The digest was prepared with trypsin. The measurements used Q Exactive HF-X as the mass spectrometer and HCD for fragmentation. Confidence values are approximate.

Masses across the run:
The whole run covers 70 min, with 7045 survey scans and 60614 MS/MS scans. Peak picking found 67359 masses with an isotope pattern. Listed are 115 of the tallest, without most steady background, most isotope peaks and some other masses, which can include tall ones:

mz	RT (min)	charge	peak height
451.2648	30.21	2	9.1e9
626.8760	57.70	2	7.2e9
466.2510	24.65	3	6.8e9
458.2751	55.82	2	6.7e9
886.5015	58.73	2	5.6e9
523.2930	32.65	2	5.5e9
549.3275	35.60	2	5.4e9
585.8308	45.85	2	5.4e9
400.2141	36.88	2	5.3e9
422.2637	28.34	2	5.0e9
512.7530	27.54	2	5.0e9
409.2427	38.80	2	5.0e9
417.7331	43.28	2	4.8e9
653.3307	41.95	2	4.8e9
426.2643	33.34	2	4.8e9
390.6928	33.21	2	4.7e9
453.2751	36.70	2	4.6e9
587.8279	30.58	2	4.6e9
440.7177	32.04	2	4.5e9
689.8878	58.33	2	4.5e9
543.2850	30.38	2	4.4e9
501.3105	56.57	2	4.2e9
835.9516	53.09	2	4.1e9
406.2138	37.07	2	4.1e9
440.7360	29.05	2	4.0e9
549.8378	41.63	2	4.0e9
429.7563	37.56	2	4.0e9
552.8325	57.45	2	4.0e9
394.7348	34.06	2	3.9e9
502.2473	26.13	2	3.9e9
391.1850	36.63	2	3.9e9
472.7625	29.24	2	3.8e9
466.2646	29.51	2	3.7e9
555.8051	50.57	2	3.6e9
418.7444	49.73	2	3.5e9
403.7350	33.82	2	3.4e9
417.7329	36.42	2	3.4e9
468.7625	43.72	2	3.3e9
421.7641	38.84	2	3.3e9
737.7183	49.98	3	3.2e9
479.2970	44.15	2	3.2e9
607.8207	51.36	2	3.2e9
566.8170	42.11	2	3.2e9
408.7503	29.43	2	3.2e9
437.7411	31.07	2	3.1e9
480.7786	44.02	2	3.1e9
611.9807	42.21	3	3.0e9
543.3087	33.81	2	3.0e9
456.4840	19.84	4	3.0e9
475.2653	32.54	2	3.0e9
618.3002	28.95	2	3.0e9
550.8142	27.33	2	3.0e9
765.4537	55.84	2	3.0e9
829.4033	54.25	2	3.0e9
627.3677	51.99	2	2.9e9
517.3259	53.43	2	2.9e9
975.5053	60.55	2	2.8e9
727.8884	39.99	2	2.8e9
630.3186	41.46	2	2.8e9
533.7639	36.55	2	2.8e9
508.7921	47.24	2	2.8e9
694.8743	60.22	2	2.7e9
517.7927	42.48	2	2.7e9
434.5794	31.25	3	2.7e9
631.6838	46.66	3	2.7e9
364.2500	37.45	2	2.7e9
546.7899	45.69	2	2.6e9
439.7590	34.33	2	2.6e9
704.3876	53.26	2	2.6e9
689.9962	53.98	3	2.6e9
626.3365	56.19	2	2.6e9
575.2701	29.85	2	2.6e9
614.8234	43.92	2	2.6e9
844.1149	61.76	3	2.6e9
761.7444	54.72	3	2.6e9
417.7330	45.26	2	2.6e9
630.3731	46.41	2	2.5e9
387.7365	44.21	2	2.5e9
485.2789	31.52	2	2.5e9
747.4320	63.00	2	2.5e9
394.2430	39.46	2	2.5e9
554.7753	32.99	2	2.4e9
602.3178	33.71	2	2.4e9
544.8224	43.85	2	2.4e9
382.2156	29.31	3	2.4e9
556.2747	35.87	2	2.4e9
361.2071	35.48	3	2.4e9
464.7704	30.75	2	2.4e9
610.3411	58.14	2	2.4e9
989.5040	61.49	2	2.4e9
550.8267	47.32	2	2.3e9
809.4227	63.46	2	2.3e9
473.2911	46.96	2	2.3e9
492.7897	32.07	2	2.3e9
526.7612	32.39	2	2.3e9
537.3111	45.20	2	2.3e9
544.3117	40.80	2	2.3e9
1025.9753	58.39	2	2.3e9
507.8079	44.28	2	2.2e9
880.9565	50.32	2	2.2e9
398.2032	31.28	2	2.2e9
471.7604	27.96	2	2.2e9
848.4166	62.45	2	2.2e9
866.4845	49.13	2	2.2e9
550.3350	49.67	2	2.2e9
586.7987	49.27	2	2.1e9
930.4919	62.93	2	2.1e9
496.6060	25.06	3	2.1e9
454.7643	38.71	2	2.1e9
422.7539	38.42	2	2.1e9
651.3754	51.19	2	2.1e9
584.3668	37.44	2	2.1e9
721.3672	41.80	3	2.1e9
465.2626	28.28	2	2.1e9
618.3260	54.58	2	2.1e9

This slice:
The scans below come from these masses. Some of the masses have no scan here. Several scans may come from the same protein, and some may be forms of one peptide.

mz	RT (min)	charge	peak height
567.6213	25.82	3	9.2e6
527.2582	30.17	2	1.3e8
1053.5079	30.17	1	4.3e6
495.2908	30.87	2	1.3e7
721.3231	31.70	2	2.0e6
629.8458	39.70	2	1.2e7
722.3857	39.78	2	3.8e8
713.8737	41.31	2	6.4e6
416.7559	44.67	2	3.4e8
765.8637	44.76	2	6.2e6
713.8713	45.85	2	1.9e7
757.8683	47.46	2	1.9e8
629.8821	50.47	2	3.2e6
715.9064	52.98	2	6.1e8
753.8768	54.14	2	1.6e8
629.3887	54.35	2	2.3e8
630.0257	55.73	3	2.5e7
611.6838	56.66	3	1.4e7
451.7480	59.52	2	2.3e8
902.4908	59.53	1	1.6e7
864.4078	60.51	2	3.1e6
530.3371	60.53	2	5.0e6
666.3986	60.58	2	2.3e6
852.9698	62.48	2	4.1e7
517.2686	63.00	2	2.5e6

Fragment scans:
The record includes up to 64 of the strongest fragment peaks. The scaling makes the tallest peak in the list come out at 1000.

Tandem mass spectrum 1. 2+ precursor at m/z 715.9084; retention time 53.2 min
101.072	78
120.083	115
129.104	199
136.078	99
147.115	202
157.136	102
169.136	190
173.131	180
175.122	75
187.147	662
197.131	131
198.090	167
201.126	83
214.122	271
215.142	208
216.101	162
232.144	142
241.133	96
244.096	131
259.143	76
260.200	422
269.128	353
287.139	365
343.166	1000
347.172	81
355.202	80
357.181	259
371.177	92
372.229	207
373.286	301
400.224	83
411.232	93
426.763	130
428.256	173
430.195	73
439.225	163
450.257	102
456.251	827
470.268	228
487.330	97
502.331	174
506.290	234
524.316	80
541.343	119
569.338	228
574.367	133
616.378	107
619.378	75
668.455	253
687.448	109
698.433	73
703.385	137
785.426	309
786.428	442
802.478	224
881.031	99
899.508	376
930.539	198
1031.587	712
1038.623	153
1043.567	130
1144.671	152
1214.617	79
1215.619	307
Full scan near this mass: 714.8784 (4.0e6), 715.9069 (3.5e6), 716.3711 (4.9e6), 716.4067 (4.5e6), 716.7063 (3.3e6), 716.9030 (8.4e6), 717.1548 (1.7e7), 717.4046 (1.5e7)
Interpreted peaks:
147.115 → y1 +K
260.200 → y2 +L
373.286 → y3 +L
487.330 → y5 +GG
574.367 → y6 +S
687.448 → y7 +L
802.478 → y8 +D
930.539 → y9 +Q
1031.587 → y10 +T
1144.671 → y11 +I
216.101 → b3 +AGS
287.139 → b4 +A
400.224 → b5 +I
129.104 → y1-H2O
198.090 → b3-H2O
269.128 → b4-H2O
101.072 → a2
259.143 → a4
372.229 → a5
357.181 → int QDL
Sequence: AGSAITQDLSGGLLK - secure, 99%
Protein: PTS system, mannose-specific IID component (C122C_1461, A0ABP2B9M2)

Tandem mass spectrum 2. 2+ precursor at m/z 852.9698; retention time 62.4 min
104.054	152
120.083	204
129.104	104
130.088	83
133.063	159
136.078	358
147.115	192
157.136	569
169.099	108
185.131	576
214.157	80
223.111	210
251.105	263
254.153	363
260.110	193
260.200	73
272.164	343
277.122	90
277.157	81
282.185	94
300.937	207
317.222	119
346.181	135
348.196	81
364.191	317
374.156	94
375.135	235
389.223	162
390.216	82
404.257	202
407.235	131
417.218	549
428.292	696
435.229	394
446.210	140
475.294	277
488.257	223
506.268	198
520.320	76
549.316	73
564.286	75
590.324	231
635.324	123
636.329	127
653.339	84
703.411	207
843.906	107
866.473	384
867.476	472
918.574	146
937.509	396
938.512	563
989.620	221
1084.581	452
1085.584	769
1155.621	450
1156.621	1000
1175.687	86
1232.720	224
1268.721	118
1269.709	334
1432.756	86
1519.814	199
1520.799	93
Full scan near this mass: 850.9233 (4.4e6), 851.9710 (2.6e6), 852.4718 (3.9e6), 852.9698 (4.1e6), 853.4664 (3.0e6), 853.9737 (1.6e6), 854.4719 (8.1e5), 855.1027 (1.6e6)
Interpreted peaks:
147.115 → y1 +K
260.200 → y2 +I
428.292 → y4 +PA
918.574 → y8
989.620 → y9 +A
1175.687 → y10 +W
1232.720 → y11 +G
260.110 → b2 +MQ
374.156 → b3 +N
129.104 → y1-H2O
130.088 → y1-NH3
104.054 → imm M
136.078 → imm Y
Sequence: MQNVGWAYTLIPAIK - secure, 99%
Protein: PTS system, mannose-specific IID component (C122C_1461, A0ABP2B9M2)

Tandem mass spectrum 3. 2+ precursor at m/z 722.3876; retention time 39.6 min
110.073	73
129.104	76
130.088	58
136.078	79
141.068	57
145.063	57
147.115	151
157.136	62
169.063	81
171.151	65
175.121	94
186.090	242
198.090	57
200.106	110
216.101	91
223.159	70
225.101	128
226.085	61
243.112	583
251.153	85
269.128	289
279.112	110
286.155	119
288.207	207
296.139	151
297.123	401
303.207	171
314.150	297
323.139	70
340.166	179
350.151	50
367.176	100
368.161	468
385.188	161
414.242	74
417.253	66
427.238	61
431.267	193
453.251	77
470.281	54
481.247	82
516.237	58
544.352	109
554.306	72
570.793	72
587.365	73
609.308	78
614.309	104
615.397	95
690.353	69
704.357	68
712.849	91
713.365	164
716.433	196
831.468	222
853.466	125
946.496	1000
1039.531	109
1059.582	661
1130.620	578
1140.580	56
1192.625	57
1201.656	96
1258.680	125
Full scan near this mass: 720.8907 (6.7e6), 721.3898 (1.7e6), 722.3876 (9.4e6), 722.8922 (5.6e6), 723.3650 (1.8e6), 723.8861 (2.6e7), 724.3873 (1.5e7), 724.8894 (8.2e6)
Interpreted peaks:
147.115 → y1 +K
303.207 → y3 +GV
431.267 → y4 +Q
544.352 → y5 +I
716.433 → y7 +TA
831.468 → y8 +D
946.496 → y9 +D
1059.582 → y10 +I
1130.620 → y11 +A
1201.656 → y12 +A
1258.680 → y13 +G
186.090 → b2 +AN
243.112 → b3 +G
314.150 → b4 +A
385.188 → b5 +A
129.104 → y1-H2O
130.088 → y1-NH3
414.242 → y4-NH3
169.063 → b2-NH3
225.101 → b3-H2O
226.085 → b3-NH3
296.139 → b4-H2O
297.123 → b4-NH3
367.176 → b5-H2O
368.161 → b5-NH3
481.247 → b6-NH3
286.155 → a4
200.106 → int GAA
Sequence: ANGAAIDDTAIQGVK - probable, 95%
Protein: PTS system, mannose-specific IID component (C122C_1461, A0ABP2B9M2)

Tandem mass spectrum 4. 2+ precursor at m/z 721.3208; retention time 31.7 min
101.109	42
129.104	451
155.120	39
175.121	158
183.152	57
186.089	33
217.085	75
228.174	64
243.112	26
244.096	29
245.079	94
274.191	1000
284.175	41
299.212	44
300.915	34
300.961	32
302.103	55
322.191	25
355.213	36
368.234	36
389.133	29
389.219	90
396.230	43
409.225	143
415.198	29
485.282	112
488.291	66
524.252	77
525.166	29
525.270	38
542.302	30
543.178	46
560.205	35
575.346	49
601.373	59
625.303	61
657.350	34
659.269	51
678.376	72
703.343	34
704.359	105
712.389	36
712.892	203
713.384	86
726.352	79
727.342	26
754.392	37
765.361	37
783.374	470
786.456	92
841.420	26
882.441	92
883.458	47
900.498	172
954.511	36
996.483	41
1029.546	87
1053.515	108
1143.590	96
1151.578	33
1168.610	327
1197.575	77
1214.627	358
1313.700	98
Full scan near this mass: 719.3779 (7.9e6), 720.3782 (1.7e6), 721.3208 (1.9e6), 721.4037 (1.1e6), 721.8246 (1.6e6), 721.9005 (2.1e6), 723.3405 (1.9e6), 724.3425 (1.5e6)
Interpreted peaks:
175.121 → y1 +R
322.191 → y2 +F
409.225 → y3 +S
524.252 → y4 +N(deam)
625.303 → y5 +T
726.352 → y6 +T
783.374 → y7 +G
882.441 → y8 +V
996.483 → y9 +N
1053.515 → y10 +G
1197.575 → y12 +GS
245.079 → b2 +DE
302.103 → b3 +G
389.133 → b4 +S
560.205 → b6 +GN
659.269 → b7 +V
765.361 → y7-H2O
543.178 → b6-NH3
217.085 → a2
Sequence: DEGSGNVGTTN(deam)SFR - secure, 99%
Protein: Glycerol-3-phosphate acyltransferase (plsY, A0A9Q3XSL9)

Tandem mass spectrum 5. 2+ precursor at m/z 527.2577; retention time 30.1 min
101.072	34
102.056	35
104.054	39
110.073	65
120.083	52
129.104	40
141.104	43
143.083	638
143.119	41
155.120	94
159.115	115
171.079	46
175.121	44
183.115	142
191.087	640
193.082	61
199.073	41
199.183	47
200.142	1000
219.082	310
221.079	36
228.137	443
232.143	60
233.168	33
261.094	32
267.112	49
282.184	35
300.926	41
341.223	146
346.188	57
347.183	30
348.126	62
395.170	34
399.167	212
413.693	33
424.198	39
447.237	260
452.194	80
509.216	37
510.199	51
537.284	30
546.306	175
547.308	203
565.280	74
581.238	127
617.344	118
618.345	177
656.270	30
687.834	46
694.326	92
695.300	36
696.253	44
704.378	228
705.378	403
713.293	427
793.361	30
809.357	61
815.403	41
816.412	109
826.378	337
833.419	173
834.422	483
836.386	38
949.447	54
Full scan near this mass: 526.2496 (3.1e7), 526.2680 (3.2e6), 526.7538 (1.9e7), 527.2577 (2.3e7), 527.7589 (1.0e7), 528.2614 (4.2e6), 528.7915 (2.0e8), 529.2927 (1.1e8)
Interpreted peaks:
399.167 → y3 +HEN
656.270 → y5 +EQ
713.293 → y6 +G
826.378 → y7 +I
413.693 → y7++
228.137 → b2 +NL
341.223 → b3 +I
509.216 → y4-H2O
510.199 → y4-NH3
809.357 → y7-NH3
200.142 → a2
395.170 → int EQH
452.194 → int GEQH
101.072 → imm Q
102.056 → imm E
110.073 → imm H
Sequence: NLIGEQHEN - secure, 98%
Protein: GTP-binding protein (C122C_1043, A0A9Q3XT11)
Another precursor seems to contribute: SMESAVTNGR (2+, m/z 526.25): y1 175.121, b2 219.082, y2 232.143, y3 346.188, b3 348.126, y4 447.237, y5 546.306, y6 617.344, y7 704.378, y8 833.419

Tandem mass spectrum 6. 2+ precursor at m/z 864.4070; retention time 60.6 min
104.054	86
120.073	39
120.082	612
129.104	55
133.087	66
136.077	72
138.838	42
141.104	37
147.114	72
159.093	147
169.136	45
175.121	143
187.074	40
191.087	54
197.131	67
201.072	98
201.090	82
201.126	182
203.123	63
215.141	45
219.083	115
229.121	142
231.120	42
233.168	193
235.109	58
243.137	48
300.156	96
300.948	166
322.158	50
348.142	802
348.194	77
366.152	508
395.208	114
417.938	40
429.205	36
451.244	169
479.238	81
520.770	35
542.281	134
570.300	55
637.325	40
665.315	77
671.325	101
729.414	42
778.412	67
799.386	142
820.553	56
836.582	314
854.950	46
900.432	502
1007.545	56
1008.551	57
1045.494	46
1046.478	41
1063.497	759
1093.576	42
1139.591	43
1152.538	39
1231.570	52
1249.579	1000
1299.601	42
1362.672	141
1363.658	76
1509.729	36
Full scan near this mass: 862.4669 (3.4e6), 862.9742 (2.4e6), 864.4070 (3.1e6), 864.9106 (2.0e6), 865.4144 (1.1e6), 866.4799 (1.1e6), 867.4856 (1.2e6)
Interpreted peaks:
175.121 → y1 +R
395.208 → y3 +GY
542.281 → y4 +F
671.325 → y5 +E
799.386 → y6 +Q
900.432 → y7 +T
1063.497 → y8 +Y
1249.579 → y9 +W
1362.672 → y10 +I
1509.729 → y11 +F
219.083 → b2 +MS
366.152 → b3 +F
479.238 → b4 +I
665.315 → b5 +W
1045.494 → y8-H2O
1046.478 → y8-NH3
1231.570 → y9-H2O
201.072 → b2-H2O
348.142 → b3-H2O
191.087 → a2
451.244 → a4
637.325 → a5
235.109 → int SF
348.194 → int SFI
104.054 → imm M
120.082 → imm F
136.077 → imm Y
159.093 → imm W
Sequence: MSFIWYTQEFGYR - secure, 99%
Protein: PTS system, mannose-specific IID component (C122C_1461, A0ABP2B9M2)

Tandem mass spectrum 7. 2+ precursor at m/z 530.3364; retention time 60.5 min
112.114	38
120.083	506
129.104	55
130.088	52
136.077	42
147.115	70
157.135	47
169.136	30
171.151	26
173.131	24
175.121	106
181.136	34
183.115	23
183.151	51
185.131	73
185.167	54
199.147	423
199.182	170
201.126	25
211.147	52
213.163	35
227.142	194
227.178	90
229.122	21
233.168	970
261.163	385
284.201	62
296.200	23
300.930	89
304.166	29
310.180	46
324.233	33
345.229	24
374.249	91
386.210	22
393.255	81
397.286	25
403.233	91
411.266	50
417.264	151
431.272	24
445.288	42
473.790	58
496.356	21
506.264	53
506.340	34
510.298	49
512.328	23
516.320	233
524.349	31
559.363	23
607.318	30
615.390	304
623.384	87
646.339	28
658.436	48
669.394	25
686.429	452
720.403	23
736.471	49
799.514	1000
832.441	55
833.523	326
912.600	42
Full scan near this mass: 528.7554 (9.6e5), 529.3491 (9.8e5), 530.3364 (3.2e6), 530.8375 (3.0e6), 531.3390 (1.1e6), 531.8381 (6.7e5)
Interpreted peaks:
175.121 → y1 +R
304.166 → y2 +E
403.233 → y3 +V
516.320 → y4 +L
615.390 → y5 +V
686.429 → y6 +A
799.514 → y7 +L
912.600 → y8 +I
261.163 → b2 +FI
374.249 → b3 +L
445.288 → b4 +A
386.210 → y3-NH3
233.168 → a2
157.135 → int LA-CO
185.131 → int LA
185.167 → int VL-CO
199.182 → int IL-CO
201.126 → int VE-CO
213.163 → int VL
227.178 → int IL
229.122 → int VE
284.201 → int LAV
397.286 → int ILAV
120.083 → imm F
Sequence: FILAVLVER - secure, 99%
Protein: PTS system, mannose-specific IID component (C122C_1461, A0ABP2B9M2)

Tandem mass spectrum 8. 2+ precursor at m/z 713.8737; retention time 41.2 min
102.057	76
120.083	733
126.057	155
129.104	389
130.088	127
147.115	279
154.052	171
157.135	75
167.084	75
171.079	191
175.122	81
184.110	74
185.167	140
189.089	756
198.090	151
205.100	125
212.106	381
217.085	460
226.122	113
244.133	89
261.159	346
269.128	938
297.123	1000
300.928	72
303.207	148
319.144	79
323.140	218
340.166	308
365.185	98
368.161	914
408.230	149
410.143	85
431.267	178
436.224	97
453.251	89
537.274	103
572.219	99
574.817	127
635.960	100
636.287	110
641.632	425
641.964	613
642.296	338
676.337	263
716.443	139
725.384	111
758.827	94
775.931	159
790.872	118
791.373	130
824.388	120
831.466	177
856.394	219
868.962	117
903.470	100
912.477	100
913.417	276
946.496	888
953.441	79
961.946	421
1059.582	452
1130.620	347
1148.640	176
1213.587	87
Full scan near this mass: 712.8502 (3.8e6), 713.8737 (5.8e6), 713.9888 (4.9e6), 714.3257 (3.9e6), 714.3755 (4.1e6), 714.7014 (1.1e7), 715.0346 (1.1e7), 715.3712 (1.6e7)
Relative to scan 3, this peptide measures about 17.03 Da lighter. The peaks in common include that scan's y1, y3, y4, y7, y8, y9, y10 and y11. Moved by the same mass: scan 3's b4 to 297.123, b5 to 368.161.
Interpreted peaks:
147.115 → y1 +K
303.207 → y3 +GV
431.267 → y4 +Q
716.443 → y7 +TAI
831.466 → y8 +D
946.496 → y9 +D
1059.582 → y10 +I
1130.620 → y11 +A
297.123 → b4
368.161 → b5 +A
129.104 → y1-H2O
130.088 → y1-NH3
198.090 → a3
269.128 → a4
340.166 → a5
Sequence: AN(-nh3)GAAIDDTAIQGVK - favoured, 70%
Protein: PTS system, mannose-specific IID component (C122C_1461, A0ABP2B9M2), if the peptide is right

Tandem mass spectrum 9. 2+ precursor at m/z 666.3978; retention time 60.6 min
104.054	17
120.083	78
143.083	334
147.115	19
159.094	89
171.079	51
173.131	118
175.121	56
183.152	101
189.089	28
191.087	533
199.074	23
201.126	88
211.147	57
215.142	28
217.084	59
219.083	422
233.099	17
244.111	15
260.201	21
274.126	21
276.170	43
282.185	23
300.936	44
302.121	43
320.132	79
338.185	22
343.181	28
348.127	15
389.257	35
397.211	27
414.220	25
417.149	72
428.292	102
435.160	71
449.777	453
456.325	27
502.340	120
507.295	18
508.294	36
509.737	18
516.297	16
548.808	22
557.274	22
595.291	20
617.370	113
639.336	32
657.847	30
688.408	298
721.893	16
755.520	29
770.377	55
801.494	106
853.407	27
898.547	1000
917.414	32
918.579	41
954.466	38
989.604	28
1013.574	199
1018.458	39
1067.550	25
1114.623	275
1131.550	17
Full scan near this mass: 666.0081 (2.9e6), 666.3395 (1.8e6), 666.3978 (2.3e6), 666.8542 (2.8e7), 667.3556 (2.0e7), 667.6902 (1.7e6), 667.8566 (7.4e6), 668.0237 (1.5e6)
Compared with scan 2, the neutral mass is about 373.14 Da lighter. The peaks in common include that scan's y1, y2, y4 and y8.
Interpreted peaks:
147.115 → y1 +K
260.201 → y2 +I
428.292 → y4 +PA
755.520 → y7 +TLI
918.579 → y8 +Y
343.181 → b3 +VGW
414.220 → b4 +A
159.094 → imm W
Sequence: VGWAYTLIPAIK - uncertain, 50%
Protein: PTS system, mannose-specific IID component (C122C_1461, A0ABP2B9M2), if the peptide is right

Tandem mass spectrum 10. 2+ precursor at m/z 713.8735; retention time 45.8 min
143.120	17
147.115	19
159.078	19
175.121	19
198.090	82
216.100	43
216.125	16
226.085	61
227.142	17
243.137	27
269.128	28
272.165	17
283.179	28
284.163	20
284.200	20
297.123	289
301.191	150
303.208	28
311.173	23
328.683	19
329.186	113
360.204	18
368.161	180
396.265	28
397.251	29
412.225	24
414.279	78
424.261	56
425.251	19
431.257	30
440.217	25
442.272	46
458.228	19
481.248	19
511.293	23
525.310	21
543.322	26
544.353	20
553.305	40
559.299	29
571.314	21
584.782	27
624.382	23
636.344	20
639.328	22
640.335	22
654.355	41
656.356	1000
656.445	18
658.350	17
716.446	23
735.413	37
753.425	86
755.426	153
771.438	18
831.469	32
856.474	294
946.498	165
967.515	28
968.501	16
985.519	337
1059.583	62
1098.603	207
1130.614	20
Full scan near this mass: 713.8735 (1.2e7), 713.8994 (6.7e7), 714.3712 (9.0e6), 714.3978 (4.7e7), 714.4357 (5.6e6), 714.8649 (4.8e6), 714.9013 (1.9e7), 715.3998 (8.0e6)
Against scan 3, the neutral mass is about 17.03 Da lighter. Shared peaks include that scan's y1, y3, y5, y7, y8, y9, y10 and y11. Moved by the same mass: scan 3's b3 to 226.085, b4 to 297.123, b5 to 368.161.
Interpreted peaks:
147.115 → y1 +K
303.208 → y3 +GV
544.353 → y5 +IQ
716.446 → y7 +TA
831.469 → y8 +D
946.498 → y9 +D
1059.583 → y10 +I
1130.614 → y11 +A
226.085 → b3 +AN(-nh3)G
297.123 → b4 +A
368.161 → b5 +A
481.248 → b6 +I
198.090 → a3
269.128 → a4
Sequence: AN(-nh3)GAAIDDTAIQGVK - favoured, 70%
Protein: PTS system, mannose-specific IID component (C122C_1461, A0ABP2B9M2), if the peptide is right

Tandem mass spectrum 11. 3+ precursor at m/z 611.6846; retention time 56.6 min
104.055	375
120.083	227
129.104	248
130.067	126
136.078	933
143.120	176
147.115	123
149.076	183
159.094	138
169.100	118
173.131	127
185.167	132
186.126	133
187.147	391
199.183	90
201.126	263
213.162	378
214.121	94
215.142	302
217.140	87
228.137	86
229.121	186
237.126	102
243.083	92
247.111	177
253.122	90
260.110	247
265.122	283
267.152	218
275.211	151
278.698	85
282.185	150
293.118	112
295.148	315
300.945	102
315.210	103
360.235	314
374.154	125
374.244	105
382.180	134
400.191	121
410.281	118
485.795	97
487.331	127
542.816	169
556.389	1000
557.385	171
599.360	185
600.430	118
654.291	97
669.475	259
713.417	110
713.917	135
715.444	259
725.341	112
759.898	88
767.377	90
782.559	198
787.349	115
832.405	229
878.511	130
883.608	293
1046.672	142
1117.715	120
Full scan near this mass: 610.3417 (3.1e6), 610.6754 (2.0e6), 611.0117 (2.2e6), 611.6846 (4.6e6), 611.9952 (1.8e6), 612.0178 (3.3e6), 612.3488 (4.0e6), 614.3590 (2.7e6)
Compared with scan 2, this peptide measures about 128.11 Da heavier. The peaks in common include that scan's b2, b3 and y1. Shifted by that mass: that scan's y4 to 556.389 (y5 here), y8 to 1046.672 (y9 here), y9 to 1117.715 (y10 here).
Interpreted peaks:
147.115 → y1 +K
275.211 → y2 +K
556.389 → y5 +PAI
278.698 → y5++
669.475 → y6 +I
782.559 → y7 +L
883.608 → y8 +T
1046.672 → y9 +Y
1117.715 → y10 +A
260.110 → b2 +MQ
374.154 → b3 +N
129.104 → y1-H2O
243.083 → b2-NH3
282.185 → int IPA
410.281 → int PAIK
104.055 → imm M
136.078 → imm Y
159.094 → imm W
Sequence: MQNVGWAYTLIPAIKK - secure, 99%
Protein: PTS system, mannose-specific IID component (C122C_1461, A0ABP2B9M2)

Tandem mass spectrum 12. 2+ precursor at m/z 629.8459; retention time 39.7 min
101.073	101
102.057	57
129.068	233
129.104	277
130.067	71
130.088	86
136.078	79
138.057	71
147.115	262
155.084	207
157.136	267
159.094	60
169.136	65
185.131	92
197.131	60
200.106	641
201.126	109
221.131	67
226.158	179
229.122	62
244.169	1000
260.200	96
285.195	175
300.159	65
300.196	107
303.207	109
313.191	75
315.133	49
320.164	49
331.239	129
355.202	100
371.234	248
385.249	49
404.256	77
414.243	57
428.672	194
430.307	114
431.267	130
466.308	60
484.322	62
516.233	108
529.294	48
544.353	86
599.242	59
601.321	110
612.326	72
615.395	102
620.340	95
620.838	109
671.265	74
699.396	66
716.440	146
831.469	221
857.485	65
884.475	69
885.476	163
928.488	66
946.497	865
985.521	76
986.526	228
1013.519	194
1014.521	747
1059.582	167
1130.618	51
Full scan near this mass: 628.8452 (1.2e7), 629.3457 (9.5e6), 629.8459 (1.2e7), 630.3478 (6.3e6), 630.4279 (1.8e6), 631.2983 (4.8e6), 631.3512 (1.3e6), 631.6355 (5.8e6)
Relative to scan 3, the neutral mass is about 185.08 Da lighter. Recurring here: scan 3's y3, y4, y5, y7, y8, y9, y10 and y11. Moved by the same mass: that scan's b4 to 129.068 (b2 here), b5 to 200.106 (b3 here).
Interpreted peaks:
147.115 → y1 +K
303.207 → y3 +GV
431.267 → y4 +Q
544.353 → y5 +I
615.395 → y6 +A
716.440 → y7 +T
831.469 → y8 +D
946.497 → y9 +D
1059.582 → y10 +I
1130.618 → y11 +A
129.068 → b2 +GA
200.106 → b3 +A
313.191 → b4 +I
129.104 → y1-H2O
130.088 → y1-NH3
285.195 → y3-H2O
414.243 → y4-NH3
928.488 → y9-H2O
101.073 → a2
620.838 → precursor-H2O++
300.159 → int AID
Sequence: GAAIDDTAIQGVK - secure, 99%
Protein: PTS system, mannose-specific IID component (C122C_1461, A0ABP2B9M2)

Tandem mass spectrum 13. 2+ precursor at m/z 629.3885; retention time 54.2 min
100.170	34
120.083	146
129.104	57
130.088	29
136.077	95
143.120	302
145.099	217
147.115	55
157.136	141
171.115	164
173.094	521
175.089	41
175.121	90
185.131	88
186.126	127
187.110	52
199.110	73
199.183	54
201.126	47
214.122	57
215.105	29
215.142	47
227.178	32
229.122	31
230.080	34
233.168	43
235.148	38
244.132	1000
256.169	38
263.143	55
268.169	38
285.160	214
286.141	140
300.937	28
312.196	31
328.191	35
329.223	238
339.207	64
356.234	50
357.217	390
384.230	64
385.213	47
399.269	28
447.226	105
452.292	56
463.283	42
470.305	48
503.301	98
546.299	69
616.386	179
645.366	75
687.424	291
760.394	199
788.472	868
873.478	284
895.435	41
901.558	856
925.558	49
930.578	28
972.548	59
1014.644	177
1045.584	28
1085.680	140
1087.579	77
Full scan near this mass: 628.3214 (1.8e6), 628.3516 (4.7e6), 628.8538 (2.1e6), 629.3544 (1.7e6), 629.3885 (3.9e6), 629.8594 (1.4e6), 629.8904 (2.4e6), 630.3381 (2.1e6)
Interpreted peaks:
175.121 → y1 +R
503.301 → y4 +NTI
616.386 → y5 +I
687.424 → y6 +A
788.472 → y7 +T
901.558 → y8 +I
1014.644 → y9 +I
1085.680 → y10 +A
173.094 → b2 +TA
244.132 → b3 +A
357.217 → b4 +I
470.305 → b5 +I
339.207 → b4-H2O
452.292 → b5-H2O
145.099 → a2
329.223 → a4
157.136 → int AI-CO
185.131 → int AI
199.183 → int II-CO
215.142 → int IT
227.178 → int II
256.169 → int AAI
Sequence: TAAIITAINTIR - secure, 99%
Protein: GTP-binding protein (C122C_1043, A0A9Q3XT11)
Another precursor seems to contribute: GINVLDVVNADK (2+, m/z 628.85): y1 147.115, b2 171.115, b3 285.160, b4 384.230, y4 447.226, y5 546.299, y6 645.366, y7 760.394, y8 873.478, y9 972.548

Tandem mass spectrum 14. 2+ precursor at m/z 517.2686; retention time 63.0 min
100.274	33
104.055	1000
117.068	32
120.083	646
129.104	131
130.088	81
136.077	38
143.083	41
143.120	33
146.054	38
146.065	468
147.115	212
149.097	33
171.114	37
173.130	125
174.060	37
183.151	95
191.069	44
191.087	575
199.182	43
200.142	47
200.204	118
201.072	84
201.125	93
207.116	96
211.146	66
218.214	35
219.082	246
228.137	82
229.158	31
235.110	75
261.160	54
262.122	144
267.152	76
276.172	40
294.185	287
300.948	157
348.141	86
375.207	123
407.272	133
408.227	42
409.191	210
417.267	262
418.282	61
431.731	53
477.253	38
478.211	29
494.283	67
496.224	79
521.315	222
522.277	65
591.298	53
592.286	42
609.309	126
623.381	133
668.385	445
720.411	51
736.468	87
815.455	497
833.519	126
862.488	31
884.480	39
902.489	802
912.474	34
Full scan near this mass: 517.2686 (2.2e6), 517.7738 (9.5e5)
Interpreted peaks:
147.115 → y1 +K
294.185 → y2 +F
407.272 → y3 +L
521.315 → y4 +N
261.160 → y4++
668.385 → y5 +F
815.455 → y6 +F
408.227 → y6++
902.489 → y7 +S
219.082 → b2 +MS
129.104 → y1-H2O
130.088 → y1-NH3
276.172 → y2-H2O
884.480 → y7-H2O
201.072 → b2-H2O
348.141 → b3-H2O
191.087 → a2
200.142 → int NL-CO
207.116 → int SF-CO
228.137 → int NL
235.110 → int SF
262.122 → int FN
375.207 → int FNL
409.191 → int FFN
496.224 → int SFFN
522.277 → int FFNL
104.055 → imm M
120.083 → imm F
Sequence: MSFFNLFK - secure, 99%
Protein: GTP-binding protein (C122C_1043, A0A9Q3XT11)

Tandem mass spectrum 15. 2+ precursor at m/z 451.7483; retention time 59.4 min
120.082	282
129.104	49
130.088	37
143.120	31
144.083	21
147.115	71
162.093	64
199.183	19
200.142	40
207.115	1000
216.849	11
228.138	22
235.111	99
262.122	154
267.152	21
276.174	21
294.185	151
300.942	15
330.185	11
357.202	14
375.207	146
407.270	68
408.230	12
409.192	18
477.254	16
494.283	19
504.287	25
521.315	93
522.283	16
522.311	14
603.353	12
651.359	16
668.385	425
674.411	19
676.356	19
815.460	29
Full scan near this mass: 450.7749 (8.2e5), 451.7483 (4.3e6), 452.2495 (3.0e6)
Compared with scan 14, this peptide measures about 131.04 Da lighter. The peaks in common include scan 14's y1, y2, y3, y4, y5, y6 and y6++.
Interpreted peaks:
147.115 → y1 +K
294.185 → y2 +F
407.270 → y3 +L
521.315 → y4 +N
668.385 → y5 +F
815.460 → y6 +F
408.230 → y6++
235.111 → b2 +SF
129.104 → y1-H2O
130.088 → y1-NH3
276.174 → y2-H2O
504.287 → y4-NH3
651.359 → y5-NH3
207.115 → a2
200.142 → int NL-CO
228.138 → int NL
262.122 → int FN
375.207 → int FNL
409.192 → int FFN
120.082 → imm F
Sequence: SFFNLFK - secure, 99%
Protein: GTP-binding protein (C122C_1043, A0A9Q3XT11)

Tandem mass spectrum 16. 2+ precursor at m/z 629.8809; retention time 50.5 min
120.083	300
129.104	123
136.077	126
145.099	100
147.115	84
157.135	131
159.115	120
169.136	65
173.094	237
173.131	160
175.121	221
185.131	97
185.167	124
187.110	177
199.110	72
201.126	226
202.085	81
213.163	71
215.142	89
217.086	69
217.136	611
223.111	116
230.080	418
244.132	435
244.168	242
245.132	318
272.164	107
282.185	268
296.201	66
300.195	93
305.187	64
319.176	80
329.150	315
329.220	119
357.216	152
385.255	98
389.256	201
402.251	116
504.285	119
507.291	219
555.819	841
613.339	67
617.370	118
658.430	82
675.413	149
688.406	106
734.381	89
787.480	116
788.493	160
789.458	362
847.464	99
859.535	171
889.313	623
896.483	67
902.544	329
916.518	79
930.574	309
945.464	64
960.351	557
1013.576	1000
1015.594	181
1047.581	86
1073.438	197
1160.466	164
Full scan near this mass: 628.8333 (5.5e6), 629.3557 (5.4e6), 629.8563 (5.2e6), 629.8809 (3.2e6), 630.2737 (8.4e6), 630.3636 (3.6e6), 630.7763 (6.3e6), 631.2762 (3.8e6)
Compared with scan 13, this peptide measures about 0.98 Da heavier. Shared peaks include that scan's b2, b3, b4 and y1. Moved by the same mass: scan 13's y4 to 504.285, y5 to 617.370, y6 to 688.406, y7 to 789.458, y8 to 902.544.
Interpreted peaks:
175.121 → y1 +R
389.256 → y3 +TI
504.285 → y4 +N(deam)
617.370 → y5 +I
688.406 → y6 +A
789.458 → y7 +T
902.544 → y8 +I
173.094 → b2 +TA
244.132 → b3 +A
357.216 → b4 +I
145.099 → a2
Sequence: TAAIITAIN(deam)TIR - secure, 99%
Protein: GTP-binding protein (C122C_1043, A0A9Q3XT11)

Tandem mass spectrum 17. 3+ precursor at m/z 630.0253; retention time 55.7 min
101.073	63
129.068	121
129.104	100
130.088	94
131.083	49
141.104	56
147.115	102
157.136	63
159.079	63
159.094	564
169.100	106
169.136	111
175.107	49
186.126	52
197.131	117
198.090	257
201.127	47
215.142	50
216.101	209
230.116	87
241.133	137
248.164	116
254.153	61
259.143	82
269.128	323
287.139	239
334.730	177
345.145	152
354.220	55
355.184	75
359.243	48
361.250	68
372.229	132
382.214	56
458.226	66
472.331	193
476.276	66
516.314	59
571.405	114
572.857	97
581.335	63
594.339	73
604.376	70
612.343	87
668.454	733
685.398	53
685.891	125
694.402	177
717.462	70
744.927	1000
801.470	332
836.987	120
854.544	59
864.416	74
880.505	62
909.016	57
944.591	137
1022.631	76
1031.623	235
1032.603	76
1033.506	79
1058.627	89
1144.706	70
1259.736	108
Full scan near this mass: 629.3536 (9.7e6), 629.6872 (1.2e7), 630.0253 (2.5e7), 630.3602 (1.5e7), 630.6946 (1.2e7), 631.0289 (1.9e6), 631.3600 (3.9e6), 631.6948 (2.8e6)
Against scan 1, the neutral mass is about 457.25 Da heavier. Shared peaks include that scan's b3, b4 and y1. Shifted by that mass: that scan's y2 to 717.462 (y6 here), y5 to 944.591 (y9 here), y6 to 1031.623 (y10 here), y7 to 1144.706 (y11 here), y8 to 1259.736 (y12 here).
Interpreted peaks:
147.115 → y1 +K
248.164 → y2 +T
361.250 → y3 +I
476.276 → y4 +D
604.376 → y5 +K
717.462 → y6 +L
944.591 → y9 +GGL
1031.623 → y10 +S
516.314 → y10++
1144.706 → y11 +L
572.857 → y11++
1259.736 → y12 +D
694.402 → y13++ +Q
744.927 → y14++ +T
801.470 → y15++ +I
836.987 → y16++ +A
880.505 → y17++ +S
909.016 → y18++ +G
129.068 → b2 +AG
216.101 → b3 +S
287.139 → b4 +A
129.104 → y1-H2O
130.088 → y1-NH3
685.398 → y13-H2O++
685.891 → y13-NH3++
198.090 → b3-H2O
269.128 → b4-H2O
382.214 → b5-H2O
101.073 → a2
259.143 → a4
131.083 → int SA-CO
159.079 → int SA
197.131 → int IT-H2O
201.127 → int LS
215.142 → int IT
230.116 → int TQ
345.145 → int TQD
Sequence: AGSAITQDLSGGLLKDITK - secure, 99%
Protein: PTS system, mannose-specific IID component (C122C_1461, A0ABP2B9M2)

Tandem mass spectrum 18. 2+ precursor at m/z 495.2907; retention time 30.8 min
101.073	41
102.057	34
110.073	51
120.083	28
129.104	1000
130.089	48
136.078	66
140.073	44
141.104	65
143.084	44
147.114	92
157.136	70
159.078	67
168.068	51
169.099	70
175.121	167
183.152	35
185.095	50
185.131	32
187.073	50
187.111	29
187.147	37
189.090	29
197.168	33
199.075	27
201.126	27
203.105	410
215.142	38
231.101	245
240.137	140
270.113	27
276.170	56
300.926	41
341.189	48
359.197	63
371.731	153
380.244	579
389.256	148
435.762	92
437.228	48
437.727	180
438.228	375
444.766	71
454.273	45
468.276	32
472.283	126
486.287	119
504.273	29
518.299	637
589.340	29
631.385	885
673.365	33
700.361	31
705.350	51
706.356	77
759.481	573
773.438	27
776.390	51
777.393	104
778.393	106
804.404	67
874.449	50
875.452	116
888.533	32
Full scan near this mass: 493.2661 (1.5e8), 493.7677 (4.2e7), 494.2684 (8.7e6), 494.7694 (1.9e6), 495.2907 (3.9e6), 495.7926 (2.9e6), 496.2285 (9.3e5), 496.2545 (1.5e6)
Interpreted peaks:
175.121 → y1 +R
276.170 → y2 +T
389.256 → y3 +L
518.299 → y4 +E
631.385 → y5 +I
759.481 → y6 +K
380.244 → y6++
888.533 → y7 +E
444.766 → y7++
231.101 → b2 +TE
359.197 → b3 +K
472.283 → b4 +I
371.731 → y6-NH3++
435.762 → y7-H2O++
341.189 → b3-H2O
454.273 → b4-H2O
203.105 → a2
486.287 → precursor-H2O++
187.147 → int LT-CO
215.142 → int LT
102.057 → imm E
Sequence: TEKIELTR - secure, 99%
Protein: PTS system, mannose-specific IID component (C122C_1461, A0ABP2B9M2)

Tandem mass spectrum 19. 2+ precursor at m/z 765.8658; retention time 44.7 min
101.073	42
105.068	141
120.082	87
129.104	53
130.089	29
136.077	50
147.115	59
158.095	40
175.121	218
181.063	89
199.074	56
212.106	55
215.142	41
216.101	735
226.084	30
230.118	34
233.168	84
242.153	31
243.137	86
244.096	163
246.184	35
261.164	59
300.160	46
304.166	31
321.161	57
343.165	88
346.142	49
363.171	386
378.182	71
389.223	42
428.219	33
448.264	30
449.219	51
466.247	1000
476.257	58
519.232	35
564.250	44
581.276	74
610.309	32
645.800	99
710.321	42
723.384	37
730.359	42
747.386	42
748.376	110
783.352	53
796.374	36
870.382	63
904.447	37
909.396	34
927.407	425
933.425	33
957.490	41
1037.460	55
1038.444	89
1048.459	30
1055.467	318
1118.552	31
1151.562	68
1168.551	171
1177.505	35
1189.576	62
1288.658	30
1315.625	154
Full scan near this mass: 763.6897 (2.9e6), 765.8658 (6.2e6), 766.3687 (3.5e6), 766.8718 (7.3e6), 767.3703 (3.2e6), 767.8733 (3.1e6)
Interpreted peaks:
175.121 → y1 +R
304.166 → y2 +E
581.276 → y4 +NY
783.352 → y5 +W(ox)
870.382 → y6 +S
927.407 → y7 +G
1055.467 → y8 +Q
1168.551 → y9 +L
1315.625 → y10 +F
216.101 → b2 +SQ
363.171 → b3 +F
476.257 → b4 +L
748.376 → b7 +QGS
158.095 → y1-NH3
449.219 → y3-H2O
564.250 → y4-NH3
909.396 → y7-H2O
1037.460 → y8-H2O
1038.444 → y8-NH3
519.232 → y8-H2O++
199.074 → b2-NH3
346.142 → b3-NH3
730.359 → b7-H2O
933.425 → b8-NH3
448.264 → a4
233.168 → int FL-CO
242.153 → int LQ
261.164 → int FL
389.223 → int QFL
101.073 → imm Q
120.082 → imm F
136.077 → imm Y
Sequence: SQFLQGSW(ox)NYER - probable, 90%
Protein: PTS system, mannose-specific IID component (C122C_1461, A0ABP2B9M2)

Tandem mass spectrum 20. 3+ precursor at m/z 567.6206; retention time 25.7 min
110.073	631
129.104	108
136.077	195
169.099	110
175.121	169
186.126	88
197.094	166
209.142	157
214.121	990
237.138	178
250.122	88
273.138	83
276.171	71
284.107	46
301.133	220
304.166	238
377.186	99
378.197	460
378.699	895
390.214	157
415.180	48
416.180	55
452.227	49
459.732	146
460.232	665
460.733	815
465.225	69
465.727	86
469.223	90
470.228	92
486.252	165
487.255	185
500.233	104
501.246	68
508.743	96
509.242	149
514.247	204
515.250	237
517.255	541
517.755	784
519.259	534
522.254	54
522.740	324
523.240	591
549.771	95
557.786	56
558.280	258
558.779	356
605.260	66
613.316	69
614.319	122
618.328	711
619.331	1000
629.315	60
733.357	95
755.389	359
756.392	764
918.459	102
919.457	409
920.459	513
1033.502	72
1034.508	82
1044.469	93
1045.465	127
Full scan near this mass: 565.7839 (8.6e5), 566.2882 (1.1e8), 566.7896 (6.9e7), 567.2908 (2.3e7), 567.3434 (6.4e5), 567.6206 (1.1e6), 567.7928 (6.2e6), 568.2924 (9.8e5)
Interpreted peaks:
175.121 → y1 +R
304.166 → y2 +E
605.260 → y5 +DAD
733.357 → y6 +K
237.138 → b2 +HV
452.227 → b4 +QS
377.186 → b7++ +ETA
209.142 → a2
110.073 → imm H
Sequence: HVQSETATIKDADER picked at isotope +1 - favoured, 65%
Protein: GTP-binding protein (C122C_1043, A0A9Q3XT11), if the peptide is right

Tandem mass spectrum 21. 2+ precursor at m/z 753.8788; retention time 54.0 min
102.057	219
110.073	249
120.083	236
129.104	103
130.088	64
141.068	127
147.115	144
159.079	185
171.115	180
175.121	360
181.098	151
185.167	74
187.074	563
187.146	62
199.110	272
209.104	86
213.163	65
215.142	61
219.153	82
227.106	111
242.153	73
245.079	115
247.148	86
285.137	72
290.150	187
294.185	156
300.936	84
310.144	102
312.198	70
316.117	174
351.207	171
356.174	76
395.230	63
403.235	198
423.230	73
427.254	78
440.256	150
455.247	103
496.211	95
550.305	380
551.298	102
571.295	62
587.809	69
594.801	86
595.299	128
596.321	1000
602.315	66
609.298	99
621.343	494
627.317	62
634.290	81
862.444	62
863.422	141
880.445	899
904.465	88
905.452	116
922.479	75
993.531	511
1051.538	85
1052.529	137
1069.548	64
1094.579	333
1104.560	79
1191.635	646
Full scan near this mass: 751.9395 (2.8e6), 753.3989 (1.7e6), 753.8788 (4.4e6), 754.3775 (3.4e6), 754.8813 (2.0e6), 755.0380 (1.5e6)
Interpreted peaks:
175.121 → y1 +R
290.150 → y2 +D
403.235 → y3 +I
550.305 → y4 +F
621.343 → y5 +A
880.445 → y7 +QM
993.531 → y8 +L
1094.579 → y9 +T
1191.635 → y10 +P
596.321 → y10++
187.074 → b2 +AD
316.117 → b3 +E
863.422 → y7-NH3
587.809 → y10-NH3++
496.211 → b5-H2O
609.298 → b6-H2O
159.079 → a2
171.115 → int PT-CO
181.098 → int PT-H2O
187.146 → int TL-CO
199.110 → int PT
215.142 → int TL
227.106 → int EP
242.153 → int LQ
245.079 → int DE
294.185 → int PTL-H2O
312.198 → int PTL
440.256 → int PTLQ
571.295 → int PTLQM
102.057 → imm E
120.083 → imm F
Sequence: ADEPTLQMAFIDR - secure, 99%
Protein: GTP-binding protein (C122C_1043, A0A9Q3XT11)

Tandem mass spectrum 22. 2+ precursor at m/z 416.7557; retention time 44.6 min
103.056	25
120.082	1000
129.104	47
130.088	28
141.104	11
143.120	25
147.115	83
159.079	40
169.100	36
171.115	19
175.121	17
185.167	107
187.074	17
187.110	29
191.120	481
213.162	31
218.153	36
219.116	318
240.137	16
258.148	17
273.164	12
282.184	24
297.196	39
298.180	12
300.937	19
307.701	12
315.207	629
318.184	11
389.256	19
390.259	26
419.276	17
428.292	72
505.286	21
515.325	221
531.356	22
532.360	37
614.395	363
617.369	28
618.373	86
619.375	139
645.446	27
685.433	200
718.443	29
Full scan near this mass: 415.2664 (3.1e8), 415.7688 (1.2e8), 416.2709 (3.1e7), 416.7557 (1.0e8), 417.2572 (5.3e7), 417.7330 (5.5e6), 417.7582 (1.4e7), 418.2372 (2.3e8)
Interpreted peaks:
147.115 → y1 +K
218.153 → y2 +A
315.207 → y3 +P
428.292 → y4 +L
515.325 → y5 +S
614.395 → y6 +V
307.701 → y6++
685.433 → y7 +A
219.116 → b2 +FA
318.184 → b3 +V
129.104 → y1-H2O
130.088 → y1-NH3
297.196 → y3-H2O
298.180 → y3-NH3
191.120 → a2
141.104 → int PA-CO
143.120 → int AV-CO
169.100 → int PA
171.115 → int AV
187.110 → int VS
240.137 → int AVS-H2O
258.148 → int AVS
282.184 → int LPA
120.082 → imm F
Sequence: FAVSLPAK - secure, 99%
Protein: PTS system, mannose-specific IID component (C122C_1461, A0ABP2B9M2)

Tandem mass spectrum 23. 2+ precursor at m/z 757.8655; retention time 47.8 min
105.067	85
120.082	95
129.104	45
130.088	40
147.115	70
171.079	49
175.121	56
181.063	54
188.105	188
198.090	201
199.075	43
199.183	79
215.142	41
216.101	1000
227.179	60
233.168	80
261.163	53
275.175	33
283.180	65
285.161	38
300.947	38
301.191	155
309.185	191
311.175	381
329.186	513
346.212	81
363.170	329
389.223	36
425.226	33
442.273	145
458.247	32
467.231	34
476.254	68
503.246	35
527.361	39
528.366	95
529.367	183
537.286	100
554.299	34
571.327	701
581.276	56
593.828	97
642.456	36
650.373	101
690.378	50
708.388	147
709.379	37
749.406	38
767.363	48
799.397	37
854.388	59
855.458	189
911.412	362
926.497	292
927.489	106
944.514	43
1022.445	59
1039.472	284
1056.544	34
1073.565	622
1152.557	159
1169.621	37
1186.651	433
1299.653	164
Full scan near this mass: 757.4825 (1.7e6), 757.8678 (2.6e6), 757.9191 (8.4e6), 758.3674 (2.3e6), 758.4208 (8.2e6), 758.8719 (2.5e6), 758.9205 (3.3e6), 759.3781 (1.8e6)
Against scan 19, this peptide measures about 16.00 Da lighter. Shared peaks include scan 19's b2, b3, b4, y1 and y4. Shifted by that mass: that scan's y5 to 767.363, y6 to 854.388, y7 to 911.412, y8 to 1039.472, y9 to 1152.557.
Interpreted peaks:
175.121 → y1 +R
467.231 → y3 +YE
581.276 → y4 +N
767.363 → y5 +W
854.388 → y6 +S
911.412 → y7 +G
1039.472 → y8 +Q
1152.557 → y9 +L
216.101 → b2 +SQ
363.170 → b3 +F
476.254 → b4 +L
1022.445 → y8-NH3
198.090 → b2-H2O
199.075 → b2-NH3
458.247 → b4-H2O
188.105 → a2
389.223 → int QFL
120.082 → imm F
Sequence: SQFLQGSWNYER - secure, 99%
Protein: PTS system, mannose-specific IID component (C122C_1461, A0ABP2B9M2)
Another precursor seems to contribute: NTIIFAFHPQAQK (2+, m/z 757.92): y1 147.115, y2 275.175, b3 329.186, y3 346.212, b4 442.273, y5 571.327, y6 708.388, y7 855.458, y8 926.497, b8 944.514, y9 1073.565, b10 1169.621, y10 1186.651

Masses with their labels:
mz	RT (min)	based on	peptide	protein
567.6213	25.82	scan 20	HVQSETATIKDADER picked at isotope +1 (uncertain)	GTP-binding protein (A0A9Q3XT11), if the peptide is right
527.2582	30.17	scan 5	NLIGEQHEN	GTP-binding protein (A0A9Q3XT11)
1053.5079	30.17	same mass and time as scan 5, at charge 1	NLIGEQHEN	GTP-binding protein (A0A9Q3XT11)
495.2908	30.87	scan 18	TEKIELTR	PTS system, mannose-specific IID component (A0ABP2B9M2)
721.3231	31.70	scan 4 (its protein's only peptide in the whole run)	DEGSGNVGTTN(deam)SFR	plsY (rests on one peptide)
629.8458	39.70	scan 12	GAAIDDTAIQGVK	PTS system, mannose-specific IID component (A0ABP2B9M2)
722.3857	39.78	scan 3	ANGAAIDDTAIQGVK	PTS system, mannose-specific IID component (A0ABP2B9M2)
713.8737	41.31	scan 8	AN(-nh3)GAAIDDTAIQGVK (uncertain)	PTS system, mannose-specific IID component (A0ABP2B9M2), if the peptide is right
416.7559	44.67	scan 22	FAVSLPAK	PTS system, mannose-specific IID component (A0ABP2B9M2)
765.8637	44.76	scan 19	SQFLQGSW(ox)NYER	PTS system, mannose-specific IID component (A0ABP2B9M2)
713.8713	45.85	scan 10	AN(-nh3)GAAIDDTAIQGVK (uncertain)	PTS system, mannose-specific IID component (A0ABP2B9M2), if the peptide is right
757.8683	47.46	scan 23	SQFLQGSWNYER	PTS system, mannose-specific IID component (A0ABP2B9M2)
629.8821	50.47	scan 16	TAAIITAIN(deam)TIR	GTP-binding protein (A0A9Q3XT11)
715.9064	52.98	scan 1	AGSAITQDLSGGLLK	PTS system, mannose-specific IID component (A0ABP2B9M2)
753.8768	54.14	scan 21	ADEPTLQMAFIDR	GTP-binding protein (A0A9Q3XT11)
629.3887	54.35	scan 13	TAAIITAINTIR	GTP-binding protein (A0A9Q3XT11)
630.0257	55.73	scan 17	AGSAITQDLSGGLLKDITK	PTS system, mannose-specific IID component (A0ABP2B9M2)
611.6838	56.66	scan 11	MQNVGWAYTLIPAIKK	PTS system, mannose-specific IID component (A0ABP2B9M2)
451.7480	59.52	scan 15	SFFNLFK	GTP-binding protein (A0A9Q3XT11)
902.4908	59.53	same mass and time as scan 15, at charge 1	SFFNLFK	GTP-binding protein (A0A9Q3XT11)
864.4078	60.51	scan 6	MSFIWYTQEFGYR	PTS system, mannose-specific IID component (A0ABP2B9M2)
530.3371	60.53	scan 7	FILAVLVER	PTS system, mannose-specific IID component (A0ABP2B9M2)
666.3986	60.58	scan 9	VGWAYTLIPAIK (uncertain)	PTS system, mannose-specific IID component (A0ABP2B9M2), if the peptide is right
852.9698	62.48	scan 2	MQNVGWAYTLIPAIK	PTS system, mannose-specific IID component (A0ABP2B9M2)
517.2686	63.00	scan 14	MSFFNLFK	GTP-binding protein (A0A9Q3XT11)

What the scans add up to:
- Scans 1, 2, 3, 6, 7, 11, 12, 17, 18, 19, 22 and 23: 11 peptides of PTS system, mannose-specific IID component (C122C_1461, A0ABP2B9M2). These scans cover residues 2-9, 19-46, 87-101, 152-183, 191-199 and 205-212 of its 303 residues. Scans 8, 9 and 10 may belong here too.
- Scans 5, 13, 14, 15, 16 and 21: 5 peptides of GTP-binding protein (C122C_1043, A0A9Q3XT11). These scans cover residues 1-8, 63-75, 94-105 and 125-133 of its 133 residues. Scan 20 may belong here too.